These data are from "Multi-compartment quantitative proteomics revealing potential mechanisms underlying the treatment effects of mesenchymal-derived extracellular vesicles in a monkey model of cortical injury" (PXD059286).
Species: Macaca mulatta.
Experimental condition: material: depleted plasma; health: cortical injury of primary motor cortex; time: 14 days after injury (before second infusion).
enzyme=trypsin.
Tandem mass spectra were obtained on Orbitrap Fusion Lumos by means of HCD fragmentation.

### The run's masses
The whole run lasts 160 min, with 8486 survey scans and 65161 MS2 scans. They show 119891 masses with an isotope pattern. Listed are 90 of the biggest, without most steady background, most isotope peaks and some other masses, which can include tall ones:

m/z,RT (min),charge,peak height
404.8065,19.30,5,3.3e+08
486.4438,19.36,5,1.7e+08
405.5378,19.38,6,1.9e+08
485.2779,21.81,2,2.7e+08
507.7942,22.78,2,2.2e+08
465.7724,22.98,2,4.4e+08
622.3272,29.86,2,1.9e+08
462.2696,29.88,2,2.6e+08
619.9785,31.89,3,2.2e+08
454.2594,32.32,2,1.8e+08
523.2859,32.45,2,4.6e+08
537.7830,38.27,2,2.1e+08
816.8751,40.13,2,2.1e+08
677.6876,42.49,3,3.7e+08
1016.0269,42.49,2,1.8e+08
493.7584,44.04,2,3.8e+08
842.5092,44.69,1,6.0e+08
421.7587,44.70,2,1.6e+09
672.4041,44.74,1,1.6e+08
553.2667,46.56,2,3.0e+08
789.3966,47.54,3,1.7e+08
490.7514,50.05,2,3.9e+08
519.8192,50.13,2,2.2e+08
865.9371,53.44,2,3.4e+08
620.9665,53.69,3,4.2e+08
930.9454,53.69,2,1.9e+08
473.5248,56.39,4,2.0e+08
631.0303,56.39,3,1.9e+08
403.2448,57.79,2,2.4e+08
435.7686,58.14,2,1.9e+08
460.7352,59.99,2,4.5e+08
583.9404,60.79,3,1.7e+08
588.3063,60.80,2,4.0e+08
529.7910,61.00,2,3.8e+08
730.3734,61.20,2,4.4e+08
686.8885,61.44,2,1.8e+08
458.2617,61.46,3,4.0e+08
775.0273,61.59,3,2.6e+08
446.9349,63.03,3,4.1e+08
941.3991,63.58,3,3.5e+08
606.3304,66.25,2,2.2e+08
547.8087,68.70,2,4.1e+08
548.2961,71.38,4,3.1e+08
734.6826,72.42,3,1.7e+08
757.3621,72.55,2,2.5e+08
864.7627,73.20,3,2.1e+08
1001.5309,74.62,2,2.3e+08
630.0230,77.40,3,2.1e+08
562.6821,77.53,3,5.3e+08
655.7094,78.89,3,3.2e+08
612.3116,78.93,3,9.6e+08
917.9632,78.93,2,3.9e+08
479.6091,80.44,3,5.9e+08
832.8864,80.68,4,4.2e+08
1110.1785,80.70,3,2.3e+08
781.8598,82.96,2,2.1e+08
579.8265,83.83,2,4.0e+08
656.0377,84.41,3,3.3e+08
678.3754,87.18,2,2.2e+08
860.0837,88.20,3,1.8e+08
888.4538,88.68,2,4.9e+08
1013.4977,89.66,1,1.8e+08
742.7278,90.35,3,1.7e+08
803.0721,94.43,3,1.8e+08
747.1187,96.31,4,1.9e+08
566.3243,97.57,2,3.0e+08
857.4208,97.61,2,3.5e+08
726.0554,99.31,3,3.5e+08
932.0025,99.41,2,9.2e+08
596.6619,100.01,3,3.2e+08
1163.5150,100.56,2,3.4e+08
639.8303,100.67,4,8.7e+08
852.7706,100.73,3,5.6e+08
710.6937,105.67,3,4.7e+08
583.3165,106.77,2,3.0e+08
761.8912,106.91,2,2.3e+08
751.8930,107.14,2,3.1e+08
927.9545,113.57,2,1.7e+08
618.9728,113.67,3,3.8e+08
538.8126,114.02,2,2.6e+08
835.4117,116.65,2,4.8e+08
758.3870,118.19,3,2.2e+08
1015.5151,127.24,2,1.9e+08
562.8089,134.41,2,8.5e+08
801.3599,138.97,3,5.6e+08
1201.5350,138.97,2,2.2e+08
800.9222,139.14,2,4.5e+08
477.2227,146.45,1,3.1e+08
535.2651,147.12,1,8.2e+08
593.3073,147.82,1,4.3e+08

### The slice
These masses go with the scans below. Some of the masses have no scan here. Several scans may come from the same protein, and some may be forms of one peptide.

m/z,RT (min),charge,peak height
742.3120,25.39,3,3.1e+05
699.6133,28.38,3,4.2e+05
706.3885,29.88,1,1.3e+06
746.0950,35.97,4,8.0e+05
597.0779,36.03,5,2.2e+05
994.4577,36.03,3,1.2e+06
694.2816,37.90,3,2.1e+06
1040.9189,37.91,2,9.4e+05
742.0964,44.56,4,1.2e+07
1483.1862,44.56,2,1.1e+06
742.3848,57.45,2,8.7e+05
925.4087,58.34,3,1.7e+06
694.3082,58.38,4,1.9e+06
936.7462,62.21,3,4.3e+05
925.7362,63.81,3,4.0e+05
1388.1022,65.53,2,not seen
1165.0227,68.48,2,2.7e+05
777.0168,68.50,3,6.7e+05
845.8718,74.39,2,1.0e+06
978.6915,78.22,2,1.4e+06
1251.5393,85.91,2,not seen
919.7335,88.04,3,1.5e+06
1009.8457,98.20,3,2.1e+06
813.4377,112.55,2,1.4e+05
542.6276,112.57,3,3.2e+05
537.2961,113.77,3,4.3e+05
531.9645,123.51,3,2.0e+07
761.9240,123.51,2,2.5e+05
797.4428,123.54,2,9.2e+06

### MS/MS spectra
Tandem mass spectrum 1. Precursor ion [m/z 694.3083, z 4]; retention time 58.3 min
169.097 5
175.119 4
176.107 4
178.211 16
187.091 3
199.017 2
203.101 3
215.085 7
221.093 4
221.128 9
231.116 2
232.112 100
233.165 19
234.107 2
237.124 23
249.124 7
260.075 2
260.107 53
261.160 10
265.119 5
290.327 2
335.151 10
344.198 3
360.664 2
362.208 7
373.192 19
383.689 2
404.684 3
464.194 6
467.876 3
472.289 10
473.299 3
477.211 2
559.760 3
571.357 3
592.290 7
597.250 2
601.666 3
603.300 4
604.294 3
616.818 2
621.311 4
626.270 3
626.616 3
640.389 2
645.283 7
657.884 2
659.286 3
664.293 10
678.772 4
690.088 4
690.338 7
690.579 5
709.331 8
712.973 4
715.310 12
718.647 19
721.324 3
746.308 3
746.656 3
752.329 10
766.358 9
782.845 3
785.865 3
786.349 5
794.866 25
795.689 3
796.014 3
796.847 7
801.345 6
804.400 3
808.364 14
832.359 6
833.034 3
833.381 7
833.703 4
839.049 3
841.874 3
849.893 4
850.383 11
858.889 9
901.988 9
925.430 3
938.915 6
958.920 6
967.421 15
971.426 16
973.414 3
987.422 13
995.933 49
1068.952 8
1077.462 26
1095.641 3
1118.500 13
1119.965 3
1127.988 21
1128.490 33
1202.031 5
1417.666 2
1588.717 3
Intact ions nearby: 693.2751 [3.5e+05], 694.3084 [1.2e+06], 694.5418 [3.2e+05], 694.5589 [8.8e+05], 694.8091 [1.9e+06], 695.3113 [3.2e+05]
Sequence: C(+57.02)VLFTYGGC(+57.02)QGNGNKFYSEKEC(+57.02)R (very high)
Ion assignments: 175.119 is y1 | 335.151 is y2 | 464.194 is y3 | 592.290 is y4 | 721.324 is y5 | 808.364 is y6 | 404.684 is y6++ | 971.426 is y7 | 1118.500 is y8 | 559.760 is y8++ | 1417.666 is y11 | 709.331 is y11++ | 766.358 is y12++ | 1588.717 is y13 | 794.866 is y13++ | 858.889 is y14++ | 938.915 is y15++ | 626.270 is y15+++ | 967.421 is y16++ | 645.283 is y16+++ | 995.933 is y17++ | 664.293 is y17+++ | 1077.462 is y18++ | 718.647 is y18+++ | 1127.988 is y19++ | 752.329 is y19+++ | 801.345 is y20+++ | 839.049 is y21+++ | 260.107 is b2 | 373.192 is b3 | 621.311 is b5 | 477.211 is y7-H2O++ | 785.865 is y13-H2O++ | 786.349 is y13-NH3++ | 849.893 is y14-H2O++ | 850.383 is y14-NH3++ | 958.920 is y16-NH3++ | 987.422 is y17-NH3++ | 1068.952 is y18-NH3++ | 603.300 is b5-H2O | 232.112 is a2 | 221.093 is int. YG | 221.128 is int. FT-CO | 231.116 is int. FT-H2O | 233.165 is int. LF-CO | 237.124 is int. TY-CO | 249.124 is int. FT | 261.160 is int. LF | 265.119 is int. TY | 344.198 is int. LFT-H2O | 362.208 is int. LFT | 1128.490 is y19++ 13C

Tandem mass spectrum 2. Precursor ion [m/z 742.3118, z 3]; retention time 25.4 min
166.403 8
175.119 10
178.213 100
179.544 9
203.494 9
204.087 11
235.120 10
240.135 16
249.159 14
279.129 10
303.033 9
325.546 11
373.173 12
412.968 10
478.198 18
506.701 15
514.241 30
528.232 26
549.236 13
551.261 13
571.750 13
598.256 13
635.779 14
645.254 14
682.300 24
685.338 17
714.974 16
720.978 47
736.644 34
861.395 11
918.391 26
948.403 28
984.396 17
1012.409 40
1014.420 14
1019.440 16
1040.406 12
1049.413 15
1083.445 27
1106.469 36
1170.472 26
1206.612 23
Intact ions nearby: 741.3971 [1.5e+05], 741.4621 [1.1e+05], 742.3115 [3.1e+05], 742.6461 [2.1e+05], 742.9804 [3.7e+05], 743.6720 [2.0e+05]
Sequence: KEDSC(+57.02)QLGHSAGPC(+57.02)M(+15.99)GMTSR (high)
Ion assignments: 175.119 is y1 | 551.261 is y5 | 478.198 is y8++ | 1012.409 is y9 | 506.701 is y9++ | 1083.445 is y10 | 1170.472 is y11 | 984.396 is y18++ | 373.173 is b3 | 918.391 is b8 | 528.232 is b9++ | 571.750 is b10++ | 635.779 is b12++ | 948.403 is y9-CH4SO | 1019.440 is y10-CH4SO | 1106.469 is y11-CH4SO | 1040.406 is y19-NH3++ | 240.135 is b2-H2O | 598.256 is b11-H2O++ | 720.978 is precursor-CH4SO+++ | 736.644 is precursor-NH3+++

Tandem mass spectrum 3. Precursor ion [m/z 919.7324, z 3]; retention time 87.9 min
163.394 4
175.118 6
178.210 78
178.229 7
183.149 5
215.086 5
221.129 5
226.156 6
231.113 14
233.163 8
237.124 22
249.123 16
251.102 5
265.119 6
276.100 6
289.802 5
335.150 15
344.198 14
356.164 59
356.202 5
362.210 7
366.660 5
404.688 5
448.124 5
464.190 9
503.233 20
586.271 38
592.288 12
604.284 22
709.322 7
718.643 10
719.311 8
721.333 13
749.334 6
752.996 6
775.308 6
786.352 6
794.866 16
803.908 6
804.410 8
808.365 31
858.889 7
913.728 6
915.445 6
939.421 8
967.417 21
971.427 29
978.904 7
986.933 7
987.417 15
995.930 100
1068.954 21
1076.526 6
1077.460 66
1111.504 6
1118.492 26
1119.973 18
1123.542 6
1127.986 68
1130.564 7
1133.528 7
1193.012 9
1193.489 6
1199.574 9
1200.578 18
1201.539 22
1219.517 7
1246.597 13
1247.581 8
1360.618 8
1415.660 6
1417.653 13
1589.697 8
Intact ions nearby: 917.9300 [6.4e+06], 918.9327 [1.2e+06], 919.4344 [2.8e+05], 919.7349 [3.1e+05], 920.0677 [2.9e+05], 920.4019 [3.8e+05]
Sequence: unidentified

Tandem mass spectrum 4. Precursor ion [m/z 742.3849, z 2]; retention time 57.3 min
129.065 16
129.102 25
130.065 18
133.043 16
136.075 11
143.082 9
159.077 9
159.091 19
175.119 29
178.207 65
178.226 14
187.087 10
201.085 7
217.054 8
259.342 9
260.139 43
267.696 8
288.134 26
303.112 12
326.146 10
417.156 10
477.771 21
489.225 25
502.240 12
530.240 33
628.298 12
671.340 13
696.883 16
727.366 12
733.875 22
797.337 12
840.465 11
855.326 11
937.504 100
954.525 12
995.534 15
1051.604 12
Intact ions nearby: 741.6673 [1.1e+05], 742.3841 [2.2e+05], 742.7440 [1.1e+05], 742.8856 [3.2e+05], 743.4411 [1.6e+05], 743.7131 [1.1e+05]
Sequence: AAC(+57.02)NLPIVRGPC(+57.02)R (very high)
Ion assignments: 175.119 is y1 | 489.225 is y4 | 954.525 is y8 | 477.771 is y8++ | 671.340 is y11++ | 143.082 is b2 | 303.112 is b3 | 417.156 is b4 | 530.240 is b5 | 995.534 is b9 | 628.298 is y5-NH3 | 727.366 is y6-NH3 | 937.504 is y8-NH3 | 502.240 is a5 | 733.875 is precursor-NH3++ | 133.043 is imm. C(cam)

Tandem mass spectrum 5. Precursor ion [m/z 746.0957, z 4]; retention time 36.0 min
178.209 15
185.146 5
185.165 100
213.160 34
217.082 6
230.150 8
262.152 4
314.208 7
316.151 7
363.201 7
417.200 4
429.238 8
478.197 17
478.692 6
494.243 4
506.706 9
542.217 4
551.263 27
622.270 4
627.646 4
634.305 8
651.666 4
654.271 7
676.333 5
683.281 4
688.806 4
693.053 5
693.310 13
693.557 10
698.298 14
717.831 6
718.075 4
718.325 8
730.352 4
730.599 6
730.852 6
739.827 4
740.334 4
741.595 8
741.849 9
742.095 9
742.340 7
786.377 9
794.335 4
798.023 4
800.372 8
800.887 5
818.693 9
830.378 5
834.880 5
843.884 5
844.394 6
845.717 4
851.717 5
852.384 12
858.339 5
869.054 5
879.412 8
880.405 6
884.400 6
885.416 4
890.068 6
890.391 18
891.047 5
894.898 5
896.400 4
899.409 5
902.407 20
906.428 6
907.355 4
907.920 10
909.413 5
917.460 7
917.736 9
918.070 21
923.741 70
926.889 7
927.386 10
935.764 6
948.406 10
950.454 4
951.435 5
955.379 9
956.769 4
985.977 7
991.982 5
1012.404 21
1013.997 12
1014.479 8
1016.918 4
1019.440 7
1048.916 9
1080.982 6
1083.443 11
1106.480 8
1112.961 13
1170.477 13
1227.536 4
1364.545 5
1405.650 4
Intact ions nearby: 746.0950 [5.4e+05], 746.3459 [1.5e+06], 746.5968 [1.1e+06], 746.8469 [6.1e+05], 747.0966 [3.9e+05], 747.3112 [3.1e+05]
Compared with scan 2, the neutral mass is about 756.44 Da heavier. The peaks in common include scan 2's y5, y8++, y9, y9++, y10 and y11. Moved by the same mass, divided by the ion's charge: scan 2's b12++ to 1013.997 (b19++ here).
Sequence: LVTDVTKKEDSC(+57.02)QLGHSAGPC(+57.02)M(+15.99)GMTSR (very high)
Ion assignments: 262.152 is y2 | 363.201 is y3 | 494.243 is y4 | 551.263 is y5 | 698.298 is y6 | 858.339 is y7 | 955.379 is y8 | 478.197 is y8++ | 1012.404 is y9 | 506.706 is y9++ | 1083.443 is y10 | 542.217 is y10++ | 1170.477 is y11 | 654.271 is y12++ | 1364.545 is y13 | 926.889 is y17++ | 1048.916 is y19++ | 1112.961 is y20++ | 1227.536 is y22++ | 818.693 is y22+++ | 851.717 is y23+++ | 890.068 is y24+++ | 923.741 is y25+++ | 956.769 is y26+++ | 717.831 is y26++++ | 213.160 is b2 | 314.208 is b3 | 429.238 is b4 | 1013.997 is b19++ | 676.333 is b19+++ | 948.406 is y9-CH4SO | 1019.440 is y10-CH4SO | 1106.480 is y11-CH4SO | 622.270 is y12-CH4SO++ | 794.335 is y15-H2O++ | 1016.918 is y19-CH4SO++ | 800.887 is b14-NH3++ | 185.165 is a2 | 741.595 is precursor-H2O++++ | 741.849 is precursor-NH3++++ | 217.082 is int. TD | 230.150 is int. TK | 316.151 is int. VTD | 417.200 is int. TDVT | 742.095 is precursor-NH3++++ 13C | 742.340 is precursor-NH3++++ 13C2 | 927.386 is y17++ 13C

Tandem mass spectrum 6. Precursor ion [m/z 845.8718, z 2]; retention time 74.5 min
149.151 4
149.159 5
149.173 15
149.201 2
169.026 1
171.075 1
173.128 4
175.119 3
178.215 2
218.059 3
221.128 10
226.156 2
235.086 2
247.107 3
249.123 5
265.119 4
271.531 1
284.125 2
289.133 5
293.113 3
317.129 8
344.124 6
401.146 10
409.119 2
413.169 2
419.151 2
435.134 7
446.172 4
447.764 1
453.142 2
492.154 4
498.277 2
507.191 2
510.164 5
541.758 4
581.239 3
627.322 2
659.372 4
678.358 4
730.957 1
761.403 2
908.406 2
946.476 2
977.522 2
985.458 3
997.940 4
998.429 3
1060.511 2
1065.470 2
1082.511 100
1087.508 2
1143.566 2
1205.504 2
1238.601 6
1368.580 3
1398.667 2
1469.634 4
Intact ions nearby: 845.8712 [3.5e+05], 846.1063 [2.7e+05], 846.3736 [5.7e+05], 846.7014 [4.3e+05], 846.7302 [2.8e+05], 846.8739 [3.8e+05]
Sequence: EYC(+57.02)GVPGD(-18.01)GDEELLR (low) / EYC(+57.02)GVPGDGD(-18.01)EELLR (low)
The fragments leave the site open.
Ion assignments for the first candidate: 175.119 is y1 | 659.372 is y5 | 985.458 is y9 | 1082.511 is y10 | 541.758 is y10++ | 1238.601 is y12 | 293.113 is b2 | 453.142 is b3 | 510.164 is b4 | 435.134 is b3-H2O | 492.154 is b4-H2O | 265.119 is a2 | 218.059 is int. C(+57.02)G | 317.129 is int. C(+57.02)GV

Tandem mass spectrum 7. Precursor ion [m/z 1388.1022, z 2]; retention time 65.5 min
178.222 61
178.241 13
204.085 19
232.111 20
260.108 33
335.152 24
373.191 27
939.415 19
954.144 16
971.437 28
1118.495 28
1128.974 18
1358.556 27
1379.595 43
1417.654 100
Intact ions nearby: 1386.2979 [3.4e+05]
Against scan 1, this peptide measures about 0.99 Da heavier. The peaks in common include that scan's b2, b3, y2, y7, y8 and y11. Moved by the same mass, divided by the ion's charge: scan 1's y15++ to 939.415.
Sequence: C(+57.02)VLFTYGGC(+57.02)QGN(+0.98)GNKFYSEKEC(+57.02)R (high)
Ion assignments: 335.152 is y2 | 971.437 is y7 | 1118.495 is y8 | 1417.654 is y11 | 939.415 is y15++ | 260.108 is b2 | 373.191 is b3 | 1358.556 is b12 | 232.111 is a2 | 1379.595 is precursor-NH3++

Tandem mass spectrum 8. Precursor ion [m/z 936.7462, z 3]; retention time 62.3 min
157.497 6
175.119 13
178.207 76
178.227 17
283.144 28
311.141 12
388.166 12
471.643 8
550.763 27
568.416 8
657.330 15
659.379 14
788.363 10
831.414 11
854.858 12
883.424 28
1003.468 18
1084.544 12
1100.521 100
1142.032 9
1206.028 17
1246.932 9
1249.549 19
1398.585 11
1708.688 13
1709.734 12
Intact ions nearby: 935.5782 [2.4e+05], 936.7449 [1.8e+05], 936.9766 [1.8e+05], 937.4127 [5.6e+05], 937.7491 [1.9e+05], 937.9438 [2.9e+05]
Sequence: FYSEKEC(+57.02)REYC(+57.02)GVPGDGDEELLR (high)
Ion assignments: 175.119 is y1 | 831.414 is y7 | 1003.468 is y9 | 1100.521 is y10 | 550.763 is y10++ | 1206.028 is y20++ | 1249.549 is y21++ | 311.141 is b2 | 854.858 is b13++ | 283.144 is a2

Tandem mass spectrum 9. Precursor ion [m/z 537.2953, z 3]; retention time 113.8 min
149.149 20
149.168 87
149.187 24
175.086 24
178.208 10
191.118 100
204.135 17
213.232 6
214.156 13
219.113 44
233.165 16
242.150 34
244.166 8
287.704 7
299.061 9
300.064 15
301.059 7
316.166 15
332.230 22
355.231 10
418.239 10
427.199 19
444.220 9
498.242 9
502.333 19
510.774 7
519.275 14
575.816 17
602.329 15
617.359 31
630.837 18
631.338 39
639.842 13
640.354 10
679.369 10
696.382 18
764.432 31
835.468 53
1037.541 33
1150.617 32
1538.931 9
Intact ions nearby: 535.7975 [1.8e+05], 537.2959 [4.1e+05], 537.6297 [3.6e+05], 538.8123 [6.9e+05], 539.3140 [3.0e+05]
Sequence: AFIQLW(+15.99)AFDAVKGK (high)
Ion assignments: 204.135 is y2 | 332.230 is y3 | 502.333 is y5 | 617.359 is y6 | 764.432 is y7 | 835.468 is y8 | 418.239 is y8++ | 1037.541 is y9 | 519.275 is y9++ | 1150.617 is y10 | 575.816 is y10++ | 639.842 is y11++ | 696.382 is y12++ | 219.113 is b2 | 630.837 is y11-H2O++ | 631.338 is y11-NH3++ | 191.118 is a2 | 214.156 is int. IQ-CO | 242.150 is int. IQ | 316.166 is int. LW(+15.99) | 355.231 is int. IQL

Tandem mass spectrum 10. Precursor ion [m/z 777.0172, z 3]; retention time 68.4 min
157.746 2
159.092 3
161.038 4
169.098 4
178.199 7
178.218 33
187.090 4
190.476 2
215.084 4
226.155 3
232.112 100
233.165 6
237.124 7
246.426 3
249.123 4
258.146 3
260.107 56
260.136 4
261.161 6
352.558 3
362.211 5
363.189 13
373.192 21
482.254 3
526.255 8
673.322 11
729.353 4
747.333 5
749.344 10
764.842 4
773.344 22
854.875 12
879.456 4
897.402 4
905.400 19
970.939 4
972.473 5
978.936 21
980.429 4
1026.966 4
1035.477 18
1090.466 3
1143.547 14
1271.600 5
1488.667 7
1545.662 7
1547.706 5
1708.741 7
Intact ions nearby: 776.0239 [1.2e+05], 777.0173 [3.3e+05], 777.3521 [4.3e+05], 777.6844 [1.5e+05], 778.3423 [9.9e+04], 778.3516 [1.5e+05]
Against scan 1, the neutral mass is about 445.17 Da lighter. Shared peaks include scan 1's b2 and b3. Moved by the same mass: that scan's y6 to 363.189 (y3 here), y7 to 526.255 (y4 here), y8 to 673.322 (y5 here), y11 to 972.473 (y8 here), y13 to 1143.547 (y10 here).
Sequence: C(+57.02)VLFTYGGC(+57.02)QGNGNKFYSEK (very high)
Ion assignments: 363.189 is y3 | 526.255 is y4 | 673.322 is y5 | 972.473 is y8 | 1143.547 is y10 | 1271.600 is y11 | 1488.667 is y13 | 773.344 is y14++ | 1708.741 is y15 | 854.875 is y15++ | 905.400 is y16++ | 978.936 is y17++ | 1035.477 is y18++ | 260.107 is b2 | 373.192 is b3 | 258.146 is y2-H2O | 1026.966 is y18-NH3++ | 232.112 is a2 | 233.165 is int. LF-CO | 249.123 is int. FT | 261.161 is int. LF | 362.211 is int. LFT

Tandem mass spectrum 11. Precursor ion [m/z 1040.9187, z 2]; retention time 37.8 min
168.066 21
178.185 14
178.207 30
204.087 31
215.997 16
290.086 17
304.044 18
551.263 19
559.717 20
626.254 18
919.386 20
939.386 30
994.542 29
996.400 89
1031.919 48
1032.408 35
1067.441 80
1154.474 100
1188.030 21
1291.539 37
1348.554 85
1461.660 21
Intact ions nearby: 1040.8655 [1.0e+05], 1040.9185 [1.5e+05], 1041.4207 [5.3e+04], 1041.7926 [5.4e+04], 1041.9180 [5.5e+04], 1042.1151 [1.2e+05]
Sequence: EDSC(+57.02)QLGHSAGPC(+57.02)MGMTSR (high)
Ion assignments: 551.263 is y5 | 939.386 is y8 | 996.400 is y9 | 1067.441 is y10 | 1154.474 is y11 | 1291.539 is y12 | 1348.554 is y13 | 1461.660 is y14 | 1031.919 is precursor-H2O++ | 1032.408 is precursor-NH3++

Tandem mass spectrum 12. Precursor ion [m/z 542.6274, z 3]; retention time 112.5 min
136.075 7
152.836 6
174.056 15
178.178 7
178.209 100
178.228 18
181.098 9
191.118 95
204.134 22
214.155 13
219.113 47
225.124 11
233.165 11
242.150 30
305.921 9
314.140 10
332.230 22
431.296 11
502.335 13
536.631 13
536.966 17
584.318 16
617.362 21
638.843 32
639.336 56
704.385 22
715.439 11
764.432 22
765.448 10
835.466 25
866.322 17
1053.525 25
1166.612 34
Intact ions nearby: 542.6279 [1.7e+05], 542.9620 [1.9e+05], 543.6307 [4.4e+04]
Against scan 9, the neutral mass is about 16.00 Da heavier. Shared peaks include that scan's b2, y2, y3, y5, y6, y7 and y8. Shifted by that mass, divided by the ion's charge: that scan's y9 to 1053.525, y10 to 1166.612, y12++ to 704.385.
Sequence: AFIQLW(+31.99)AFDAVKGK (high)
Ion assignments: 204.134 is y2 | 332.230 is y3 | 431.296 is y4 | 502.335 is y5 | 617.362 is y6 | 764.432 is y7 | 835.466 is y8 | 1053.525 is y9 | 1166.612 is y10 | 704.385 is y12++ | 219.113 is b2 | 638.843 is y11-H2O++ | 639.336 is y11-NH3++ | 191.118 is a2 | 536.631 is precursor-H2O+++ | 214.155 is int. IQ-CO | 242.150 is int. IQ | 536.966 is precursor-H2O+++ 13C

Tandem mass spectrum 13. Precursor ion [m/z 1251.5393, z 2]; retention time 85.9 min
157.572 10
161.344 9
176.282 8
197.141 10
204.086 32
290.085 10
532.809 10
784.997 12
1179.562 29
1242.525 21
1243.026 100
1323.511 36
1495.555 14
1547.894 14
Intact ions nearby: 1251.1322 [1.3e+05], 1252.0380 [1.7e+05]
Sequence: EC(+57.02)REYC(+57.02)GVPGDGDEELLRFSN (low)
Ion assignments: 1179.562 is y10 | 290.085 is b2 | 1323.511 is b11 | 1495.555 is b13 | 1242.525 is precursor-H2O++ | 1243.026 is precursor-NH3++

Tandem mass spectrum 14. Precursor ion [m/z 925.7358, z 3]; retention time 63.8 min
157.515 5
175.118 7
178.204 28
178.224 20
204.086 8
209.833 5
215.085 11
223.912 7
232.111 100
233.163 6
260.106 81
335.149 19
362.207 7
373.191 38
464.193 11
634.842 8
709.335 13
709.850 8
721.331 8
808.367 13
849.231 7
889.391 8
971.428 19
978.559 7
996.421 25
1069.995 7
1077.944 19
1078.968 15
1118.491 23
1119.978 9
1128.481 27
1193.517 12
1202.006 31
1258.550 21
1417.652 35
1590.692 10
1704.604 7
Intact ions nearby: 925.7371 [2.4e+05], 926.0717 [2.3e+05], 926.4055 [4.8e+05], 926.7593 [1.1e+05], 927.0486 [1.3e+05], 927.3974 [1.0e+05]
The same neutral mass as scan 7, at another charge, but 2 min earlier. Shared peaks include that scan's b2, b3, y2, y7, y8 and y11.
Sequence: C(+57.02)VLFTYGGC(+57.02)QGN(+0.98)GNKFYSEKEC(+57.02)R (very high)
Ion assignments: 175.118 is y1 | 335.149 is y2 | 464.193 is y3 | 721.331 is y5 | 808.367 is y6 | 971.428 is y7 | 1118.491 is y8 | 1417.652 is y11 | 709.335 is y11++ | 996.421 is y17++ | 1077.944 is y18++ | 1128.481 is y19++ | 1202.006 is y20++ | 1258.550 is y21++ | 260.106 is b2 | 373.191 is b3 | 1119.978 is y19-NH3++ | 232.111 is a2 | 362.207 is int. LFT

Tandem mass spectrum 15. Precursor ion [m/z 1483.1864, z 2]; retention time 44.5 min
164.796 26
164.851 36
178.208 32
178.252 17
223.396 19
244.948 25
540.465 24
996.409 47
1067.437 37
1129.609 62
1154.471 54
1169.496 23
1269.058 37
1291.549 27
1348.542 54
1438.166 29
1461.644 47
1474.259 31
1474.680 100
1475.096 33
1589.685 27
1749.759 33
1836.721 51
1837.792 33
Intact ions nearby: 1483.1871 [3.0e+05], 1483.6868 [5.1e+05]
Relative to scan 5, the neutral mass is about 16.00 Da lighter. Moved by the same mass: that scan's y9 to 996.409, y10 to 1067.437, y11 to 1154.471, y13 to 1348.542.
Sequence: LVTDVTKKEDSC(+57.02)QLGHSAGPC(+57.02)MGMTSR (high)
Ion assignments: 996.409 is y9 | 1067.437 is y10 | 1154.471 is y11 | 1291.549 is y12 | 1348.542 is y13 | 1461.644 is y14 | 1589.685 is y15 | 1749.759 is y16 | 1269.058 is y23++ | 1129.609 is b10 | 1474.680 is precursor-NH3++

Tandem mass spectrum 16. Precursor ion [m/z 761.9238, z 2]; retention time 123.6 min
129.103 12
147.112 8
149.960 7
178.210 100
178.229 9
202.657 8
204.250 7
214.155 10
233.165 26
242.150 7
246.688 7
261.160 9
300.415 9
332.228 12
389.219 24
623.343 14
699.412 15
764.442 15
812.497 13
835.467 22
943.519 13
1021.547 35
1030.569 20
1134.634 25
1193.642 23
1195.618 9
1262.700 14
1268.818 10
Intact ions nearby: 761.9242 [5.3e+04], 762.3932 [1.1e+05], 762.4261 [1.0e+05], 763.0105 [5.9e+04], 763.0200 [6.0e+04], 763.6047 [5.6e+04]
Compared with scan 9, this peptide measures about 87.03 Da lighter. Shared peaks include scan 9's y3, y7 and y8.
Sequence: FIQLWAFDAVKGK (very high)
Ion assignments: 147.112 is y1 | 332.228 is y3 | 764.442 is y7 | 835.467 is y8 | 1021.547 is y9 | 1134.634 is y10 | 1262.700 is y11 | 261.160 is b2 | 389.219 is b3 | 129.103 is y1-H2O | 623.343 is y11-NH3++ | 233.165 is a2 | 214.155 is int. IQ-CO | 242.150 is int. IQ

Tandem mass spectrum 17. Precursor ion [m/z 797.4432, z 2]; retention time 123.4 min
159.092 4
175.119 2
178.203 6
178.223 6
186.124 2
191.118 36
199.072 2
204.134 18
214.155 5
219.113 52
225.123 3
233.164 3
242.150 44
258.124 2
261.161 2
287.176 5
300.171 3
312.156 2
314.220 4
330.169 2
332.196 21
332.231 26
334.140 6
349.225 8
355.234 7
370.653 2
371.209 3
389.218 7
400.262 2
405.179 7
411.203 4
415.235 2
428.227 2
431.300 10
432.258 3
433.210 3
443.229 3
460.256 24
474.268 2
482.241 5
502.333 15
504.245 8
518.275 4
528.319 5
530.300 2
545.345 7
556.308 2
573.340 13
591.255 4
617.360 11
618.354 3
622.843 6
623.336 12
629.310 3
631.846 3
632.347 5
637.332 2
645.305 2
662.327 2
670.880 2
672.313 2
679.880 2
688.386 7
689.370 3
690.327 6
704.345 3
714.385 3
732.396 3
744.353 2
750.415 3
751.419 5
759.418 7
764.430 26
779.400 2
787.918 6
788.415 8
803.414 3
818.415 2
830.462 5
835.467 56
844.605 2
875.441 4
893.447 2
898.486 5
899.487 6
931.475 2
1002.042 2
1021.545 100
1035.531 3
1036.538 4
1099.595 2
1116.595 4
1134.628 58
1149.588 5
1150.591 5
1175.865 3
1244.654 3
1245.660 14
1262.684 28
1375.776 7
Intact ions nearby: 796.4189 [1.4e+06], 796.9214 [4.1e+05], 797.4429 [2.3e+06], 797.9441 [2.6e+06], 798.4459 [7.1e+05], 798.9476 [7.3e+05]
Compared with scan 9, this peptide measures about 15.99 Da lighter. Recurring here: that scan's b2, y2, y3, y5, y6, y7 and y8. Shifted by that mass, divided by the ion's charge: that scan's y9 to 1021.545, y10 to 1134.628, y11++ to 631.846, y12++ to 688.386.
Sequence: AFIQLWAFDAVKGK (very high)
Ion assignments: 204.134 is y2 | 332.231 is y3 | 431.300 is y4 | 502.333 is y5 | 617.360 is y6 | 764.430 is y7 | 835.467 is y8 | 1021.545 is y9 | 1134.628 is y10 | 1262.684 is y11 | 631.846 is y11++ | 1375.776 is y12 | 688.386 is y12++ | 219.113 is b2 | 332.196 is b3 | 460.256 is b4 | 573.340 is b5 | 759.418 is b6 | 830.462 is b7 | 186.124 is y2-H2O | 314.220 is y3-H2O | 1245.660 is y11-NH3 | 622.843 is y11-H2O++ | 623.336 is y11-NH3++ | 679.880 is y12-NH3++ | 443.229 is b4-NH3 | 556.308 is b5-NH3 | 1244.654 is b11-H2O | 191.118 is a2 | 432.258 is a4 | 545.345 is a5 | 214.155 is int. IQ-CO | 233.164 is int. FI-CO | 242.150 is int. IQ | 258.124 is int. WA | 261.161 is int. FI | 300.171 is int. LW | 334.140 is int. AFD | 355.234 is int. IQL | 371.209 is int. LWA | 389.218 is int. FIQ | 405.179 is int. AFDA | 428.227 is int. QLW | 433.210 is int. FDAV | 518.275 is int. LWAF | 159.092 is imm. W
Apparently also in the isolation window: ESLLNHFLYEVAR [z=2] - 175.119 is y1 | 330.169 is b3 | 474.268 is y4 | 637.332 is y5 | 750.415 is y6

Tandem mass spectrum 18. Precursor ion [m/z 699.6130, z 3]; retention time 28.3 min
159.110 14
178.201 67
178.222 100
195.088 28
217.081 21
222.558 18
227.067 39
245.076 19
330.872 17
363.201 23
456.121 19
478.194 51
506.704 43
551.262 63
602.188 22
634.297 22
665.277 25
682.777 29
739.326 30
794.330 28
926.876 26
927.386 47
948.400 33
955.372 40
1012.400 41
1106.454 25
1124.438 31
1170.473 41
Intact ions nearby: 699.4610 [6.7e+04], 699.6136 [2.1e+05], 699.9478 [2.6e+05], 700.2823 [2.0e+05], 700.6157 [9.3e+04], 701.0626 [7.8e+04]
Against scan 11, this peptide measures about 15.99 Da heavier. Shared peaks include that scan's y5. Shifted by that mass: scan 11's y8 to 955.372, y9 to 1012.400, y11 to 1170.473.
Sequence: EDSC(+57.02)QLGHSAGPC(+57.02)M(+15.99)GMTSR (high)
Ion assignments: 363.201 is y3 | 551.262 is y5 | 955.372 is y8 | 478.194 is y8++ | 1012.400 is y9 | 506.704 is y9++ | 1170.473 is y11 | 682.777 is y13++ | 739.326 is y14++ | 926.876 is y17++ | 245.076 is b2 | 634.297 is y6-CH4SO | 948.400 is y9-CH4SO | 794.330 is y15-H2O++ | 227.067 is b2-H2O | 602.188 is b5-H2O | 1124.438 is b11-H2O | 217.081 is a2 | 195.088 is int. GH | 927.386 is y17++ 13C

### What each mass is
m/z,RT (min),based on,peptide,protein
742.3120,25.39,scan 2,KEDSC(+57.02)QLGHSAGPC(+57.02)M(+15.99)GMTSR,Protein AMBP (G7NG46)
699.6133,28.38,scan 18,EDSC(+57.02)QLGHSAGPC(+57.02)M(+15.99)GMTSR,Protein AMBP (G7NG46)
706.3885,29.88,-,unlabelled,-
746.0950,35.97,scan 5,LVTDVTKKEDSC(+57.02)QLGHSAGPC(+57.02)M(+15.99)GMTSR,Protein AMBP (G7NG46)
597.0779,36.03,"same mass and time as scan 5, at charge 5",LVTDVTKKEDSC(+57.02)QLGHSAGPC(+57.02)M(+15.99)GMTSR,Protein AMBP (G7NG46)
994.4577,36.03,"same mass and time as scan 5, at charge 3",LVTDVTKKEDSC(+57.02)QLGHSAGPC(+57.02)M(+15.99)GMTSR,Protein AMBP (G7NG46)
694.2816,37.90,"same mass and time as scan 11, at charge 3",EDSC(+57.02)QLGHSAGPC(+57.02)MGMTSR,Protein AMBP (G7NG46)
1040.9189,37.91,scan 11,EDSC(+57.02)QLGHSAGPC(+57.02)MGMTSR,Protein AMBP (G7NG46)
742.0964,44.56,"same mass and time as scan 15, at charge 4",LVTDVTKKEDSC(+57.02)QLGHSAGPC(+57.02)MGMTSR,Protein AMBP (G7NG46)
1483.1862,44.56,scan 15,LVTDVTKKEDSC(+57.02)QLGHSAGPC(+57.02)MGMTSR,Protein AMBP (G7NG46)
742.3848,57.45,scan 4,AAC(+57.02)NLPIVRGPC(+57.02)R,Protein AMBP (G7NG46)
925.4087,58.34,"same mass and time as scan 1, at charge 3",C(+57.02)VLFTYGGC(+57.02)QGNGNKFYSEKEC(+57.02)R,Protein AMBP (G7NG46)
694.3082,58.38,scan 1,C(+57.02)VLFTYGGC(+57.02)QGNGNKFYSEKEC(+57.02)R,Protein AMBP (G7NG46)
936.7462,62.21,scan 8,FYSEKEC(+57.02)REYC(+57.02)GVPGDGDEELLR,Protein AMBP (G7NG46)
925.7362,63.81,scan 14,C(+57.02)VLFTYGGC(+57.02)QGN(+0.98)GNKFYSEKEC(+57.02)R,Protein AMBP (G7NG46)
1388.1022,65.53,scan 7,C(+57.02)VLFTYGGC(+57.02)QGN(+0.98)GNKFYSEKEC(+57.02)R,Protein AMBP (G7NG46)
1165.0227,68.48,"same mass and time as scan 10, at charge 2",C(+57.02)VLFTYGGC(+57.02)QGNGNKFYSEK,Protein AMBP (G7NG46)
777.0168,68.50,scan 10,C(+57.02)VLFTYGGC(+57.02)QGNGNKFYSEK,Protein AMBP (G7NG46)
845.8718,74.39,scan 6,EYC(+57.02)GVPGD(-18.01)GDEELLR (site uncertain),Protein AMBP (G7NG46)
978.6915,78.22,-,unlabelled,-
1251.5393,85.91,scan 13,EC(+57.02)REYC(+57.02)GVPGDGDEELLRFSN (uncertain),"Protein AMBP (G7NG46), if the peptide is right"
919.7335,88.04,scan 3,unlabelled,-
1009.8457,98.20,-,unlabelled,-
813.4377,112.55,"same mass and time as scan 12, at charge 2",AFIQLW(+31.99)AFDAVKGK,Protein AMBP (G7NG46)
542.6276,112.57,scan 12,AFIQLW(+31.99)AFDAVKGK,Protein AMBP (G7NG46)
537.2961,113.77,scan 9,AFIQLW(+15.99)AFDAVKGK,Protein AMBP (G7NG46)
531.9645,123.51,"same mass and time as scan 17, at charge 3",AFIQLWAFDAVKGK,Protein AMBP (G7NG46)
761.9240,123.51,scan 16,FIQLWAFDAVKGK,Protein AMBP (G7NG46)
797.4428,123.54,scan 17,AFIQLWAFDAVKGK,Protein AMBP (G7NG46)

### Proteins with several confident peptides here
- Scans 1, 2, 4, 5, 6, 7, 8, 9, 10, 11, 12, 14, 15, 16, 17 and 18: 10 peptides of Protein AMBP (EGK_07399, G7NG46). These scans cover residues 220-246 and 285-349 of its 352 residues. Scan 13 may belong here too.